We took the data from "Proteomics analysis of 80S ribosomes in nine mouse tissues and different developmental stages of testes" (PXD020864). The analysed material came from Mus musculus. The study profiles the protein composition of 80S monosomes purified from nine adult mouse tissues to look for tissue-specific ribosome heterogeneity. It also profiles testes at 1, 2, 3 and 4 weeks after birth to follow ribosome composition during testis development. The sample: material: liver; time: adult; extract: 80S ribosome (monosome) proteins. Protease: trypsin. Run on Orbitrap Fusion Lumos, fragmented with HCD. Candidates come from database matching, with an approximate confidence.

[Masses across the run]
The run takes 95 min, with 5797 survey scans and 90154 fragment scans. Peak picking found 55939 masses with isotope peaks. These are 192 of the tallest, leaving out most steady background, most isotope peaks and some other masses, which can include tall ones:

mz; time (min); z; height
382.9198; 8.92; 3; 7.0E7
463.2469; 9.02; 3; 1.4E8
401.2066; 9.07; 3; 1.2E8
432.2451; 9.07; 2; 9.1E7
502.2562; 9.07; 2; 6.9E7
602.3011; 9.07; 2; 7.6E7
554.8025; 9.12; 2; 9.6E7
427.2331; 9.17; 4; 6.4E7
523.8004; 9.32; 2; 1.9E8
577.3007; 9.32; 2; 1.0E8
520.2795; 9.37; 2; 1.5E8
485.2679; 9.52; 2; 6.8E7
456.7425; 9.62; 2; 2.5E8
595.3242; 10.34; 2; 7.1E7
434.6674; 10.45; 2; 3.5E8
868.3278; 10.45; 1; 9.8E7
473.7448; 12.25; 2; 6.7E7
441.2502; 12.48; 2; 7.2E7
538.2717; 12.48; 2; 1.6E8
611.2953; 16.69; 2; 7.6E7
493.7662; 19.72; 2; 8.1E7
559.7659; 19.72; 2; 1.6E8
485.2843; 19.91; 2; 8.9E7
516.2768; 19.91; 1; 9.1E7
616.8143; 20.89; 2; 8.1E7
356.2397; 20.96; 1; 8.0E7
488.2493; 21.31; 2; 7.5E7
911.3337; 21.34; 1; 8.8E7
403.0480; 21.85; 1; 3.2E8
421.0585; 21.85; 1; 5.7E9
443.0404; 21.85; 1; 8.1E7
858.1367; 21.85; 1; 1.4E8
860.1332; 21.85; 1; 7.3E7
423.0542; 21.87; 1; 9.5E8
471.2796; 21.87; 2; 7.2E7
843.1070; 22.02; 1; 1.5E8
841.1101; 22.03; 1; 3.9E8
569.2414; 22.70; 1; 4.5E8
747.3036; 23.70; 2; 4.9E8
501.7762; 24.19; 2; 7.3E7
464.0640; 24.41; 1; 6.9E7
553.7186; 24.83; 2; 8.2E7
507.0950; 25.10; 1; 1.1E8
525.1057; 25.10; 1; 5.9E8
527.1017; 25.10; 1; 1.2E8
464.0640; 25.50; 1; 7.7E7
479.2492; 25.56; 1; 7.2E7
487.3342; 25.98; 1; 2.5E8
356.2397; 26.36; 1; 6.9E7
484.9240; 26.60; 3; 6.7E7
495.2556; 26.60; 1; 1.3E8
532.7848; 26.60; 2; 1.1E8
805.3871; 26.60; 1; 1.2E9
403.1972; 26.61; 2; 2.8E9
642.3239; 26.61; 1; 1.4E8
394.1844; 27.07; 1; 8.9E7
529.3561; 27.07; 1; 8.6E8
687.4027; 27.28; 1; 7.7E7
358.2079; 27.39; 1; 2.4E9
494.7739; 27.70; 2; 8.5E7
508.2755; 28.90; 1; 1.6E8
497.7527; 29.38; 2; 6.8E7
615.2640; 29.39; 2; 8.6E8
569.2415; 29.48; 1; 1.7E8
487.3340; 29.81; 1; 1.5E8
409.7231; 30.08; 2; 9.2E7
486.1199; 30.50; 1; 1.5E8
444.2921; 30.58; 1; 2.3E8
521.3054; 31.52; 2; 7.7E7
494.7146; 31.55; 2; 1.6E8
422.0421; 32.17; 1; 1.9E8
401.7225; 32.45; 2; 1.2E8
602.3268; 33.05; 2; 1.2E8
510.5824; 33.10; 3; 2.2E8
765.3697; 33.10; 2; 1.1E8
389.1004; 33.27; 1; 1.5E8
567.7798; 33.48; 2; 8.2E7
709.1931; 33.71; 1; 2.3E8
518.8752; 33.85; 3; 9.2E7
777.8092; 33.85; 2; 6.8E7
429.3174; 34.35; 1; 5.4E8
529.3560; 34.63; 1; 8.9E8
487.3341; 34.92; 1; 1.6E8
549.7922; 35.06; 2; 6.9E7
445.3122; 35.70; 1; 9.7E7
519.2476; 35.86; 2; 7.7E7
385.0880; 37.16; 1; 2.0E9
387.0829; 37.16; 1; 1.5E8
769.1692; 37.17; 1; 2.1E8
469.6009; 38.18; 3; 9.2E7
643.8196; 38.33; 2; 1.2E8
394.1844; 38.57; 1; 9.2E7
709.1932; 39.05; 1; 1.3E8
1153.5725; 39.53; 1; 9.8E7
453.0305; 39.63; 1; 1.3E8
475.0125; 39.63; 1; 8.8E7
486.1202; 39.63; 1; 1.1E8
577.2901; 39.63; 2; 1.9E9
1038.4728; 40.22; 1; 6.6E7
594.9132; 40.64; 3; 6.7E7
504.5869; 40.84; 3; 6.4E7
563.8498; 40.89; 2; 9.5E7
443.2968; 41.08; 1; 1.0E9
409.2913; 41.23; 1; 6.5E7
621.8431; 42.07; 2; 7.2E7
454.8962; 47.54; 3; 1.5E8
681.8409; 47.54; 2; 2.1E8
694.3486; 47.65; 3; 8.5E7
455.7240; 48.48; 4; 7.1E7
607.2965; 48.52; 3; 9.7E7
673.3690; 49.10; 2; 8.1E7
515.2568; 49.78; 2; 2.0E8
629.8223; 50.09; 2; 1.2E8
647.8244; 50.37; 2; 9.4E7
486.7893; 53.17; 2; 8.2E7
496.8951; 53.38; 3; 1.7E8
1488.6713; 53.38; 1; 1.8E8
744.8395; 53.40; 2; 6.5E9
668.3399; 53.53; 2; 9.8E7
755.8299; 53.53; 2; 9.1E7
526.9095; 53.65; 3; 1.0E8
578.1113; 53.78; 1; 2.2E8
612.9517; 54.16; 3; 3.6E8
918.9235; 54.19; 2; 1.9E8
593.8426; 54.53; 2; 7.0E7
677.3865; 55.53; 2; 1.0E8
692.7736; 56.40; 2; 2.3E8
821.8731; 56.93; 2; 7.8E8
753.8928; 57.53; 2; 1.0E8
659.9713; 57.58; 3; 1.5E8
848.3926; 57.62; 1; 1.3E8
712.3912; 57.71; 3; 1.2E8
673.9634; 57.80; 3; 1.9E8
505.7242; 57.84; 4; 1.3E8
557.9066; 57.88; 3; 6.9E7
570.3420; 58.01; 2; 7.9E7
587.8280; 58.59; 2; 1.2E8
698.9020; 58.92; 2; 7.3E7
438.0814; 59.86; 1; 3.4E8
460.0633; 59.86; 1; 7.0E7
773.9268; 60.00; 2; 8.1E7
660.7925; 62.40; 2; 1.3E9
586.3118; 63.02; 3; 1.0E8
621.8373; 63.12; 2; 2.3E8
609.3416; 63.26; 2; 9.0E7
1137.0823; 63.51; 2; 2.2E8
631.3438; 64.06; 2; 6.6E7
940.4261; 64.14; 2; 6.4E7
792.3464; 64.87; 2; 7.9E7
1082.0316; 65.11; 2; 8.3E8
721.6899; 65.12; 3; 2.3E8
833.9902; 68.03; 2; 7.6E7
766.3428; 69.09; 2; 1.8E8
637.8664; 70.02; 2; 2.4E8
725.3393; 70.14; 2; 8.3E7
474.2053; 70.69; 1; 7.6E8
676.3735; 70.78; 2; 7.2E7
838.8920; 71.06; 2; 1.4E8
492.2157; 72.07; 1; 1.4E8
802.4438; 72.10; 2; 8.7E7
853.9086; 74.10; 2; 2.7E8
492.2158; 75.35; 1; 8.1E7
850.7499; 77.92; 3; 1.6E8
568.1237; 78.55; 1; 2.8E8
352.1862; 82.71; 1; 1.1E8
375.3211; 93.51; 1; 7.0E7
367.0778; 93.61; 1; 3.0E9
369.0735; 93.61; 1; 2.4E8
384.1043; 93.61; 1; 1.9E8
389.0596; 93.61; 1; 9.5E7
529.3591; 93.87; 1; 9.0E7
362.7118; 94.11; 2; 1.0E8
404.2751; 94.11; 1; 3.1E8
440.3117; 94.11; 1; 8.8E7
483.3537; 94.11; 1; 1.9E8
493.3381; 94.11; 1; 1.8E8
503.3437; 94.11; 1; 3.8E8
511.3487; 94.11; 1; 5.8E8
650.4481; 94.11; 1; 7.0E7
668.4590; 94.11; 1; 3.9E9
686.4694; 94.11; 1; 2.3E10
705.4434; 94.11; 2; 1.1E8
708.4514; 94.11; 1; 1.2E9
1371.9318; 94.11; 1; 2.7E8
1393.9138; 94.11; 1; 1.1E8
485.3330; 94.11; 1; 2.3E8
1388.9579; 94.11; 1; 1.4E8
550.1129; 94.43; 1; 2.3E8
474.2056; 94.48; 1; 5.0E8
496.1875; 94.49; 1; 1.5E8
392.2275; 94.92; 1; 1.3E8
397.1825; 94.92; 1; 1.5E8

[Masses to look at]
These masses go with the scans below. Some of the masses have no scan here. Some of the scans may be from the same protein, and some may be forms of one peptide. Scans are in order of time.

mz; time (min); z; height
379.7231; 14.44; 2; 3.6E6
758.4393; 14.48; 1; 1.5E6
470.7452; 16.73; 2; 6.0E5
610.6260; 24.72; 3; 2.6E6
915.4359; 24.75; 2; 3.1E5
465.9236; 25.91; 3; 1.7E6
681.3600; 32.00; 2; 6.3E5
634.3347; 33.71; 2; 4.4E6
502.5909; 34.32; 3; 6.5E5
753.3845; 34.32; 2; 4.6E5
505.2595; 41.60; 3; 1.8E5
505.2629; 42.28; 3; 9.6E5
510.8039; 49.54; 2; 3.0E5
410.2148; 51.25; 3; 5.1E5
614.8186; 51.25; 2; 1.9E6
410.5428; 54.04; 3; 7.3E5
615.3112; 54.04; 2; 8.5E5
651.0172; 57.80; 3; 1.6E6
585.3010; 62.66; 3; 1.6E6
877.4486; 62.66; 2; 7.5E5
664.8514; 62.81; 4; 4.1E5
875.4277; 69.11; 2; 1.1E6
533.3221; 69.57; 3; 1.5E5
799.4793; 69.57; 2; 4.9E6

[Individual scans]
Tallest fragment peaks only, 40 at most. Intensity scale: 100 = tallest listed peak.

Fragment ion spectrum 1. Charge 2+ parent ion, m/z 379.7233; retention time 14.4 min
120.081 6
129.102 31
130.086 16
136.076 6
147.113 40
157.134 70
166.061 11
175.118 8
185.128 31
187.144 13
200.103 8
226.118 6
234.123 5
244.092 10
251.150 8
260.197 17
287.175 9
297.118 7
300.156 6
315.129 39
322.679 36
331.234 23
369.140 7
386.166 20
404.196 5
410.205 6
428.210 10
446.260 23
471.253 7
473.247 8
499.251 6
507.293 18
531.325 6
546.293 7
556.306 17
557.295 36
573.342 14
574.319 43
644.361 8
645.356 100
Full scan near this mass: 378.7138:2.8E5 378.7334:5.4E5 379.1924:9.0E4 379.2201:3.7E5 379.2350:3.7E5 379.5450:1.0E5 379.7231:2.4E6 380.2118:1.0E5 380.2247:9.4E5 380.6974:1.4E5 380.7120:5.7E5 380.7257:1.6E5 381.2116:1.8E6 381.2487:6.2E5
Top candidate: LAQDALK (very strong)
Protein: Cytochrome P450 1A2 (Cyp1a2, P00186) (or a close relative)
Fragment ions:
y_1	147.113
y_2	260.197
y_3	331.234
y_4	446.260
y_5	574.319
y_6	645.356
b_2	185.128
b_4	428.210
b_5	499.251
y_1-H2O	129.102
y_1-NH3	130.086
y_5-H2O	556.306
y_5-NH3	557.295
b_4-H2O	410.205
a_2	157.134
a_5	471.253
int AQ	200.103
int QD	244.092
int DAL	300.156
int AQD	315.129
int AQDA	386.166

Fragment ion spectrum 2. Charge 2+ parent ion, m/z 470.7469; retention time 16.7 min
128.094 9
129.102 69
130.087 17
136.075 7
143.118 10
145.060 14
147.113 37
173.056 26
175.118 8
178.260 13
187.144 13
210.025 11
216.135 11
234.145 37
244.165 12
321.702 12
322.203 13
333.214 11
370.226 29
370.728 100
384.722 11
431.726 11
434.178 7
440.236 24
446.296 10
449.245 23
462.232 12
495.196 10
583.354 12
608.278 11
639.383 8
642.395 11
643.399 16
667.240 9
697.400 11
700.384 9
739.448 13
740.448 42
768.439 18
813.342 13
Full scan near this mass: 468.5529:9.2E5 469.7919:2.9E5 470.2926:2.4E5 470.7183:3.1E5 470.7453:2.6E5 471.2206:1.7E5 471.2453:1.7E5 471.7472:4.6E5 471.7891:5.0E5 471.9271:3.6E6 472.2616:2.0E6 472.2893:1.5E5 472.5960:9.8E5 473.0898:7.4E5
Top candidate: [Carbamyl]-EANHLVSK (strong)
Protein: Cytochrome P450 1A2 (Cyp1a2, P00186)
Fragment ions:
y_1	147.113
y_2	234.145
y_3	333.214
y_4	446.296
y_5	583.354
y_6	697.400
y_7	768.439
y_7 2+	384.722
b_1	173.056
b_4	495.196
b_5	608.278
y_1-H2O	129.102
y_1-NH3	130.087
y_2-H2O	216.135
a_1	145.060
p-NH3 2+	462.232

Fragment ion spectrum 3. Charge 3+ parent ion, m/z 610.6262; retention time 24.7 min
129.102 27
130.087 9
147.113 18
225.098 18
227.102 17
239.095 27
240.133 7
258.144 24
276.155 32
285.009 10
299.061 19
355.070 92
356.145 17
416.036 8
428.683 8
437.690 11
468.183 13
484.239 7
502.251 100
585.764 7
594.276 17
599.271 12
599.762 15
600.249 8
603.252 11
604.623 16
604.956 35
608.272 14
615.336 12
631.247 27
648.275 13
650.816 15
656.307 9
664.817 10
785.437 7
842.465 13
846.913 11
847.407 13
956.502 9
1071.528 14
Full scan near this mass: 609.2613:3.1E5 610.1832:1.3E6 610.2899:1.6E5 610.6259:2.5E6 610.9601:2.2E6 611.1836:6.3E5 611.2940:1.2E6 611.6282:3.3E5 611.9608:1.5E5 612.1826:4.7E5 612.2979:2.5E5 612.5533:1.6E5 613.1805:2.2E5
Top candidate: HSENYKDNGGLIPEEK (very strong)
Protein: Cytochrome P450 1A2 (Cyp1a2, P00186)
Fragment ions:
y_1	147.113
y_2	276.155
y_4	502.251
y_5	615.336
y_7	785.437
y_8	842.465
y_9	956.502
y_10	1071.528
y_15 2+	846.913
b_2	225.098
b_4	468.183
b_5	631.247
b_7 2+	437.690
b_11 2+	608.272
b_12 2+	664.817
y_1-H2O	129.102
y_1-NH3	130.087
y_2-H2O	258.144
y_4-H2O	484.239
b_7-H2O 2+	428.683
b_11-H2O 2+	599.271
b_11-NH3 2+	599.762
b_12-NH3 2+	656.307
a_5	603.252
p-H2O 3+	604.623
p-NH3 3+	604.956
int PE	227.102
int PEE	356.145

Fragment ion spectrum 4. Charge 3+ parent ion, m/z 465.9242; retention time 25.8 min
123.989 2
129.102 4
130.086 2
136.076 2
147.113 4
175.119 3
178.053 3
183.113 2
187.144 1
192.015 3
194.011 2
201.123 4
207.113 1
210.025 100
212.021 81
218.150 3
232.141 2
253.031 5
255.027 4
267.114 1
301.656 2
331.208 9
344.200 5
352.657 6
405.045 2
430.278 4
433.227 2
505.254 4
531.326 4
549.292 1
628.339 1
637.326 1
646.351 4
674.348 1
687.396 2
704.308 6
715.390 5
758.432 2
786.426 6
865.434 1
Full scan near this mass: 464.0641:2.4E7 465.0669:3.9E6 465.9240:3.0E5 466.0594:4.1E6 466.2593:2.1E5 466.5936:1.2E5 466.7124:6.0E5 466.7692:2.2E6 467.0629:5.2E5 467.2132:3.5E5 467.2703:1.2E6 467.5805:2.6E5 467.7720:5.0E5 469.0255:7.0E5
Top candidate: KIHEELDTVVGR (strong)
Protein: Cytochrome P450 1A2 (Cyp1a2, P00186)
Fragment ions:
y_1	175.119
y_2	232.141
y_3	331.208
y_4	430.278
y_5	531.326
y_6	646.351
b_5	637.326
b_7	865.434
b_7 2+	433.227
y_6-H2O	628.339

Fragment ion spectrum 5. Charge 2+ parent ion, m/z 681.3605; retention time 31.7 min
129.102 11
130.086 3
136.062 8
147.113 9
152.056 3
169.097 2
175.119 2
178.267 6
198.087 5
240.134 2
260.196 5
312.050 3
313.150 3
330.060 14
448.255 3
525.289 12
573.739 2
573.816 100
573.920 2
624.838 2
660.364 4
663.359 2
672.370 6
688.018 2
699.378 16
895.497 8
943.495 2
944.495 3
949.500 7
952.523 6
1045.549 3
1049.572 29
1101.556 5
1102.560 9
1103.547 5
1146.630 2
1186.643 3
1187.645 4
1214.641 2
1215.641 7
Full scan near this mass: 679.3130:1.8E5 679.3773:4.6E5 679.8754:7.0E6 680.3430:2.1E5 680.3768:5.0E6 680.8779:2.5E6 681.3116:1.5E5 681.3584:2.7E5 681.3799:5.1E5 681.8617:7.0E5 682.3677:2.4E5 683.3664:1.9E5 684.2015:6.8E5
Top candidate: GSAPPGPVPEGQIR (strong)
Protein: Glutathione S-transferase omega-1 (Gsto1, O09131)
Fragment ions:
y_1	175.119
y_6	699.378
y_8	895.497
y_8 2+	448.255
y_9	952.523
y_10	1049.572
y_10 2+	525.289
y_11	1146.630
y_11 2+	573.816
b_4	313.150
b_3-H2O	198.087
int AP	169.097

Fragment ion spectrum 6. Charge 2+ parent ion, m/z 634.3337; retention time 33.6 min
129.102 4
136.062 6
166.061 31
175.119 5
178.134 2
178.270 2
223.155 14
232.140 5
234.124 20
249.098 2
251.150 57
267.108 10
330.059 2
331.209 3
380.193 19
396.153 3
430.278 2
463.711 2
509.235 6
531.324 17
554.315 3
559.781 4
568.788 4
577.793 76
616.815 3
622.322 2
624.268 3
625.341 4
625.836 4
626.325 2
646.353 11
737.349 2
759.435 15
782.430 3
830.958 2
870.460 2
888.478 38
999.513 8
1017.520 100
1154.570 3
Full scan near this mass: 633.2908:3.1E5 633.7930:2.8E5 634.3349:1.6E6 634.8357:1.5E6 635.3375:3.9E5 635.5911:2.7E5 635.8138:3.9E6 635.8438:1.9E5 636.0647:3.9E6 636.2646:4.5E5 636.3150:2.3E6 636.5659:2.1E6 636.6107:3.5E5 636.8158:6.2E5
Relative to scan 4, this peptide measures about 128.10 Da lighter. Shared peaks include scan 4's y_1, y_2, y_3, y_4, y_5 and y_6. Moved by the same mass: scan 4's b_5 to 509.235 (b_4 here), b_7 to 737.349 (b_6 here).
Top candidate: IHEELDTVVGR (very strong)
Protein: Cytochrome P450 1A2 (Cyp1a2, P00186)
Fragment ions:
y_1	175.119
y_2	232.140
y_3	331.209
y_4	430.278
y_5	531.324
y_6	646.353
y_7	759.435
y_8	888.478
y_9	1017.520
y_10	1154.570
y_10 2+	577.793
b_2	251.150
b_3	380.193
b_4	509.235
b_5	622.322
b_6	737.349
y_8-H2O	870.460
y_9-H2O	999.513
y_10-H2O 2+	568.788
a_2	223.155
int HE-H2O	249.098
int HE	267.108
int HEE	396.153

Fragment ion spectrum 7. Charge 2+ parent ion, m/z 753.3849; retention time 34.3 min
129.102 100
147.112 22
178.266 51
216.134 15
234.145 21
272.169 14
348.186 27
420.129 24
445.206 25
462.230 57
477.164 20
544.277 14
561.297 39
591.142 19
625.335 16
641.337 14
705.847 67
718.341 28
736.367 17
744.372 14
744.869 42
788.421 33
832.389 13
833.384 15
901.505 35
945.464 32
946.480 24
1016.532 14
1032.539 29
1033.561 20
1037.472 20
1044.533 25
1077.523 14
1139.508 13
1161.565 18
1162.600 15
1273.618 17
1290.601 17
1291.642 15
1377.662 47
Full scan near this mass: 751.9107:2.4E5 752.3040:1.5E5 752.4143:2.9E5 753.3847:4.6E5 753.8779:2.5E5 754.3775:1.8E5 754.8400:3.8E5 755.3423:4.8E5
Top candidate: KSEEMLNIVNNSK (very strong)
Protein: Cytochrome P450 1A2 (Cyp1a2, P00186)
Fragment ions:
y_1	147.112
y_2	234.145
y_3	348.186
y_4	462.230
y_5	561.297
y_7	788.421
y_8	901.505
y_9	1032.539
y_12	1377.662
b_2	216.134
b_6	718.341
b_7	832.389
b_8	945.464
b_9	1044.533
y_1-H2O	129.102
y_4-NH3	445.206
y_5-NH3	544.277
y_11-NH3	1273.618
p-H2O 2+	744.372
p-NH3 2+	744.869
int SEEM	477.164

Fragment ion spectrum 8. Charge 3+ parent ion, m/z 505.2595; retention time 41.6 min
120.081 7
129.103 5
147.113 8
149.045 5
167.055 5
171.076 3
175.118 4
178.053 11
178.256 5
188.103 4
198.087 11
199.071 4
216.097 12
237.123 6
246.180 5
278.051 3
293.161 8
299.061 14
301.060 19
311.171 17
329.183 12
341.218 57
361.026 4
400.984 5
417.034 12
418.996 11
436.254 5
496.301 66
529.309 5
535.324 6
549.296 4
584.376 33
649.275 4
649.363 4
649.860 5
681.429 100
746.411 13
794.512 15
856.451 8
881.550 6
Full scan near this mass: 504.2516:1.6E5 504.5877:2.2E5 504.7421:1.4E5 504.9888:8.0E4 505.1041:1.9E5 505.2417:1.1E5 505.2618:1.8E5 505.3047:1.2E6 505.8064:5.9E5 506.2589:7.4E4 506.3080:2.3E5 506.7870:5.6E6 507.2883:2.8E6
Top candidate: DTSLNGFHIPKER (strong)
Protein: Cytochrome P450 1A2 (Cyp1a2, P00186)
Fragment ions:
y_1	175.118
y_4	529.309
y_9 2+	549.296
y_11 2+	649.363
b_2-H2O	199.071
Imm-F	120.081
y_11 2+ isotope	649.860
Another precursor seems to contribute: QSLPPGLAVK/2 at m/z 505.30, with y_1 147.113, b_2 216.097, y_2 246.180, b_3 329.183, y_6 584.376, y_7 681.429, y_8 794.512, y_9 881.550

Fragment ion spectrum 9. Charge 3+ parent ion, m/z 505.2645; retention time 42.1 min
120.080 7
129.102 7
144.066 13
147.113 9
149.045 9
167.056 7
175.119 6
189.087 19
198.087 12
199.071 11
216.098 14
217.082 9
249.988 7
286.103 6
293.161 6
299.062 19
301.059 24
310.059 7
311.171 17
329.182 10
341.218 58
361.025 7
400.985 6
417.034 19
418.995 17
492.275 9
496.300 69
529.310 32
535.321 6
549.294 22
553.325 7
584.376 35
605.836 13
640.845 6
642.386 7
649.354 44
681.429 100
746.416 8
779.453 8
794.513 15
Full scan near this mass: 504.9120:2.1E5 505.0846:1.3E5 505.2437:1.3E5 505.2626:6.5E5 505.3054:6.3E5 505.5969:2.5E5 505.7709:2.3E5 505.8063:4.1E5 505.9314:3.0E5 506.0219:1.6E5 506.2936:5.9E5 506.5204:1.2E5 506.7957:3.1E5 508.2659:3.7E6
The same precursor as scan 8. Recurring here: that scan's y_1, y_4, y_9 2+ and y_11 2+.
Top candidate: DTSLNGFHIPKER (very strong)
Protein: Cytochrome P450 1A2 (Cyp1a2, P00186)
Fragment ions:
y_1	175.119
y_4	529.310
y_5	642.386
y_6	779.453
y_8 2+	492.275
y_9 2+	549.294
y_10 2+	605.836
y_11 2+	649.354
b_2	217.082
y_11-NH3 2+	640.845
b_2-H2O	199.071
b_3-H2O	286.103
a_2	189.087
Imm-F	120.080
Another precursor seems to contribute: QSLPPGLAVK/2 at m/z 505.30, with y_1 147.113, b_2 216.098, b_3 329.182, y_6 584.376, y_7 681.429, y_8 794.513

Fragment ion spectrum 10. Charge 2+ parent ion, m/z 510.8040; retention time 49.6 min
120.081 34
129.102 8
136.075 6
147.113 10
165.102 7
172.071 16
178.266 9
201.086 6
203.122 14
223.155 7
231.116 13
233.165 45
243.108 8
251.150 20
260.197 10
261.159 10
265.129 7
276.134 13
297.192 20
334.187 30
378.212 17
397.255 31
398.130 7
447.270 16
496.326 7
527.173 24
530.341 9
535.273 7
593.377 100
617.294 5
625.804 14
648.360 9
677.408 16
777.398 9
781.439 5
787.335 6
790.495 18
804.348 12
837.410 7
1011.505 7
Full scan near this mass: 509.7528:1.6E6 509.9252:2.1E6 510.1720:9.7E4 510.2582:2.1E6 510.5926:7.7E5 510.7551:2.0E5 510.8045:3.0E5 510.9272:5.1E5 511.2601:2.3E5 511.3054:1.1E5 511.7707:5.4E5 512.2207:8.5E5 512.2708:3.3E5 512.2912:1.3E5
Top candidate: VMLFGLGKR (strong)
Protein: Cytochrome P450 1A2 (Cyp1a2, P00186)
Fragment ions:
y_5	530.341
y_6	677.408
y_7	790.495
b_2	231.116
a_2	203.122
Imm-F	120.081
Another precursor seems to contribute: LFQEDNGMPVHLK/3 at m/z 509.92, with y_1 147.113, y_2 260.197, b_2 261.159, y_3 397.255, y_4 496.326, y_5 593.377, y_7 781.439, b_7 804.348

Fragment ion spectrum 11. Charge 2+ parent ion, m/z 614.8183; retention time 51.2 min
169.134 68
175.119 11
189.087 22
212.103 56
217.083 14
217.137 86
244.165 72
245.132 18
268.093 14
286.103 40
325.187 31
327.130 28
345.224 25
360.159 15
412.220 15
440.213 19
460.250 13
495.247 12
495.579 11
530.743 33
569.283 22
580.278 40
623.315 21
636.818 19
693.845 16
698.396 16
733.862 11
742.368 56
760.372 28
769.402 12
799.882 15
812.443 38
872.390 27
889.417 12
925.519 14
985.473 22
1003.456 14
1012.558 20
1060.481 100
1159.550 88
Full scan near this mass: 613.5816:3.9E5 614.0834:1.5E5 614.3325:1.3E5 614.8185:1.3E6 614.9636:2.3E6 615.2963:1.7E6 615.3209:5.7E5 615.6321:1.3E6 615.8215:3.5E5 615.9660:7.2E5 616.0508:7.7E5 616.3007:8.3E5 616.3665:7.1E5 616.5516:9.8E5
Top candidate: DTSLNGFHIPK (very strong)
Protein: Cytochrome P450 1A2 (Cyp1a2, P00186)
Fragment ions:
y_2	244.165
y_6	698.396
y_7	812.443
y_8	925.519
y_9	1012.558
b_2	217.083
b_8	872.390
b_9	985.473
b_3-H2O	286.103
a_2	189.087
Another precursor seems to contribute: IMDPNIVGNEHYDVAR/3 at m/z 614.96, with y_1 175.119, b_2 245.132, y_3 345.224, b_3 360.159, y_4 460.250, y_5 623.315, y_6 760.372, y_7 889.417, y_8 1003.456, y_9 1060.481, y_10 1159.550

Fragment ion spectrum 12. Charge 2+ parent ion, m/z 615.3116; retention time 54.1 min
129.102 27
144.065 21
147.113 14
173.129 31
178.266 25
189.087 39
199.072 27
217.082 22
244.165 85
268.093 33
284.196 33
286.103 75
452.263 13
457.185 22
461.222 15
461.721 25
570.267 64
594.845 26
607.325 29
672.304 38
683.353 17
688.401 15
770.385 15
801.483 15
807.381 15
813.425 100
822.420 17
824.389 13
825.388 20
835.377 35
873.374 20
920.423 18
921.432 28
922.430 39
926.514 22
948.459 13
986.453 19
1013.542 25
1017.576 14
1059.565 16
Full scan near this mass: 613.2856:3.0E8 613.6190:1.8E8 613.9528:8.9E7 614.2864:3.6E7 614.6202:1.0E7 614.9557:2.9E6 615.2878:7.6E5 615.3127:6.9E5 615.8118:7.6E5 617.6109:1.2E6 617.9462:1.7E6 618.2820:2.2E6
Against scan 11, this peptide measures about 0.99 Da heavier. Shared peaks include that scan's b_2 and y_2. Moved by the same mass: that scan's b_8 to 873.374, b_9 to 986.453, y_7 to 813.425, y_8 to 926.514, y_9 to 1013.542.
Top candidate: DTSLN[Deamidated]GFHIPK (strong)
Protein: Cytochrome P450 1A2 (Cyp1a2, P00186)
Fragment ions:
y_1	147.113
y_2	244.165
y_7	813.425
y_8	926.514
y_9	1013.542
b_2	217.082
b_8	873.374
b_9	986.453
y_1-H2O	129.102
b_2-H2O	199.072
b_3-H2O	286.103
a_2	189.087
int N[Deamidated]GFH	457.185

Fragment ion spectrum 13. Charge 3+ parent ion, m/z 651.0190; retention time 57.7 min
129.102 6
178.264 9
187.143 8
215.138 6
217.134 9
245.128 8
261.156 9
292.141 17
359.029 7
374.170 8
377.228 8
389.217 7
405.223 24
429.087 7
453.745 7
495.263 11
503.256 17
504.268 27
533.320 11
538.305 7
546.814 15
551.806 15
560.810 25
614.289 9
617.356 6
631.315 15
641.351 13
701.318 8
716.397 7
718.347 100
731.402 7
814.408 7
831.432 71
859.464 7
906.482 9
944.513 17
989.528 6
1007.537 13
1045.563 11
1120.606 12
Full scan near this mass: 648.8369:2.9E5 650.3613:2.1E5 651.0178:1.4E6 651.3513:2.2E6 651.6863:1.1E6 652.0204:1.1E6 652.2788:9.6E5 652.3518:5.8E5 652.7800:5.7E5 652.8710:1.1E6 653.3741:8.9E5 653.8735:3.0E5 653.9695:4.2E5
Top candidate: SIRNPRDPALLQQWEK (weak)
Protein: Fer-1-like protein 5 (Fer1l5, P0DM40), if the peptide is right
Fragment ions:
y_5	718.347
y_6	831.432
y_7	944.513
b_9	1007.537
b_9 2+	504.268
b_10	1120.606
b_10 2+	560.810
b_11 2+	617.356
y_1-H2O	129.102
y_5-NH3	701.318
y_6-NH3	814.408
b_9-H2O	989.528
b_9-H2O 2+	495.263
b_10-H2O 2+	551.806

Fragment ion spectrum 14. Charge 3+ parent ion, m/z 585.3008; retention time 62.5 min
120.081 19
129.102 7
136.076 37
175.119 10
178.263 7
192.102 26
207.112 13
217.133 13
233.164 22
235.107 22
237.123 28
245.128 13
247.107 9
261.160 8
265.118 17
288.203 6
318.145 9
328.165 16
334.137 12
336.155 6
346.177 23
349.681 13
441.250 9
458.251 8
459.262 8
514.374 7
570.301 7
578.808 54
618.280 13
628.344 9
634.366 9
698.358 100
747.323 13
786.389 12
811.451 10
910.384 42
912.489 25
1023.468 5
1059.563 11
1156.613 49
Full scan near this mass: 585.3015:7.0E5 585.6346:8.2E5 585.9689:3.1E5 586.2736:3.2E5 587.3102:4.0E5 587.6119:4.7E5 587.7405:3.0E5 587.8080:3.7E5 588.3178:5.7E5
Top candidate: YTSFVPFTIPHSTTR (very strong)
Protein: Cytochrome P450 1A2 (Cyp1a2, P00186)
Fragment ions:
y_1	175.119
y_6	698.358
y_6 2+	349.681
y_7	811.451
y_8	912.489
y_9	1059.563
y_10	1156.613
y_10 2+	578.808
y_11 2+	628.344
b_2	265.118
y_10-NH3 2+	570.301
b_2-H2O	247.107
b_3-H2O	334.137
a_2	237.123
int SF-CO	207.112
int PF-CO	217.133
int SF	235.107
int PF	245.128
int TSF-H2O	318.145
int PFT-H2O	328.165
int TSF	336.155
int PFT	346.177
int PFTI	459.262
Imm-F	120.081
Imm-Y	136.076

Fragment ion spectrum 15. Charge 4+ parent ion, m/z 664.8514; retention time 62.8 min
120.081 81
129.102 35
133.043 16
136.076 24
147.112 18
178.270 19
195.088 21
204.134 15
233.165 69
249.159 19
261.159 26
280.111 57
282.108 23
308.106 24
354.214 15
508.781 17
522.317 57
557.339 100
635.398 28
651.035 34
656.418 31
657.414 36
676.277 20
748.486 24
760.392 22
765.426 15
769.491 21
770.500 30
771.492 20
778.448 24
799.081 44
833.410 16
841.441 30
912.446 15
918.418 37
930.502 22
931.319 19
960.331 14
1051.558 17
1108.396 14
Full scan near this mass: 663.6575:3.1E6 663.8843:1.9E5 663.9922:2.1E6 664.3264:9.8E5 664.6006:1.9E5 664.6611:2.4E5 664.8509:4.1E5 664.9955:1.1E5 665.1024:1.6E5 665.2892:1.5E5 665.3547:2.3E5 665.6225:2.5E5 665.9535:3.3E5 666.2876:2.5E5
Top candidate: FLTNNNSAIDKTQSEKVMLFGLGK via the M+1 peak (weak)
Protein: Cytochrome P450 1A2 (Cyp1a2, P00186), if the peptide is right
Fragment ions:
y_1	147.112
y_2	204.134
y_7	765.426
y_22 3+	799.081
b_2	261.159
y_1-H2O	129.102
a_2	233.165
Imm-F	120.081

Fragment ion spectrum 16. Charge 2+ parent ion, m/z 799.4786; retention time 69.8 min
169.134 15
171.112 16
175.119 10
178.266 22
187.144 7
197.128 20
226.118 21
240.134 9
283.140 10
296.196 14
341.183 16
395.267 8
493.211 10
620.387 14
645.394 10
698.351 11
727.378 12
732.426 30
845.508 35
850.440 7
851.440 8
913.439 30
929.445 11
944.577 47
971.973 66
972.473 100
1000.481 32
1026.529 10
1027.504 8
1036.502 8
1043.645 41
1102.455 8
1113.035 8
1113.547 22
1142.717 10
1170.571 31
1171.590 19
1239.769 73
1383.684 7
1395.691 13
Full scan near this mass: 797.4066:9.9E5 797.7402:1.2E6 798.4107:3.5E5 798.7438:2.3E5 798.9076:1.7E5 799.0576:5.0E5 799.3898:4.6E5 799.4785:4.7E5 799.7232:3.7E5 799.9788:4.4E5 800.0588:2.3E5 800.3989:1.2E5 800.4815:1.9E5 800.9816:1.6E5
Top candidate: IGSTPVVVLSGLNTIK (very strong)
Protein: Cytochrome P450 1A2 (Cyp1a2, P00186) (or a close relative)
Fragment ions:
y_6	645.394
y_7	732.426
y_8	845.508
y_9	944.577
y_10	1043.645
y_11	1142.717
y_12	1239.769
y_12 2+	620.387
b_2	171.112
b_3-H2O	240.134
b_4-H2O	341.183
int PVV	296.196
int PVVV	395.267

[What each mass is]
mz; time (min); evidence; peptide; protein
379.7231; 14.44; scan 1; LAQDALK; Cyp1a2 (or a close relative)
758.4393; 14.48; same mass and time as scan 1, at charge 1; LAQDALK; Cyp1a2 (or a close relative)
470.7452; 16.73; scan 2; [Carbamyl]-EANHLVSK; Cyp1a2
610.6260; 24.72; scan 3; HSENYKDNGGLIPEEK; Cyp1a2
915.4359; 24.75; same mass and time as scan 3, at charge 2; HSENYKDNGGLIPEEK; Cyp1a2
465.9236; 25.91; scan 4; KIHEELDTVVGR; Cyp1a2
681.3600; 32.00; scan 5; GSAPPGPVPEGQIR; Gsto1
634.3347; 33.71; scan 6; IHEELDTVVGR; Cyp1a2
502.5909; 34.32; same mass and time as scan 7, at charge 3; KSEEMLNIVNNSK; Cyp1a2
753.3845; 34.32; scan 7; KSEEMLNIVNNSK; Cyp1a2
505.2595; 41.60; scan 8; DTSLNGFHIPKER; Cyp1a2
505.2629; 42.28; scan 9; DTSLNGFHIPKER; Cyp1a2
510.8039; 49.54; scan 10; VMLFGLGKR; Cyp1a2
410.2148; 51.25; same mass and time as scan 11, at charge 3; DTSLNGFHIPK; Cyp1a2
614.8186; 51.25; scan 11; DTSLNGFHIPK; Cyp1a2
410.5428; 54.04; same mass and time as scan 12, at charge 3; DTSLN[Deamidated]GFHIPK; Cyp1a2
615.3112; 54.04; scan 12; DTSLN[Deamidated]GFHIPK; Cyp1a2
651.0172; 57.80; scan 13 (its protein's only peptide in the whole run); SIRNPRDPALLQQWEK (uncertain); Fer1l5, if the peptide is right (rests on one peptide)
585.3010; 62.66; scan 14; YTSFVPFTIPHSTTR; Cyp1a2
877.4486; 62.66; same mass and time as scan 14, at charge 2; YTSFVPFTIPHSTTR; Cyp1a2
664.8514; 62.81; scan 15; FLTNNNSAIDKTQSEKVMLFGLGK via the M+1 peak (uncertain); Cyp1a2, if the peptide is right
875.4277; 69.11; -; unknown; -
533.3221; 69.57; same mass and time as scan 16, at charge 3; IGSTPVVVLSGLNTIK; Cyp1a2 (or a close relative)
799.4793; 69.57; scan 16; IGSTPVVVLSGLNTIK; Cyp1a2 (or a close relative)

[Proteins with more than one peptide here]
- Scans 1, 2, 3, 4, 6, 7, 8, 9, 10, 11, 12, 14 and 16: 11 peptides of Cytochrome P450 1A2 (Cyp1a2, P00186). These scans cover residues 79-94, 138-144, 167-174, 211-223, 289-304, 340-351, 376-403 and 446-454 of its 513 residues. 2 of the peptides could also come from a close relative. Scan 15 may belong here too.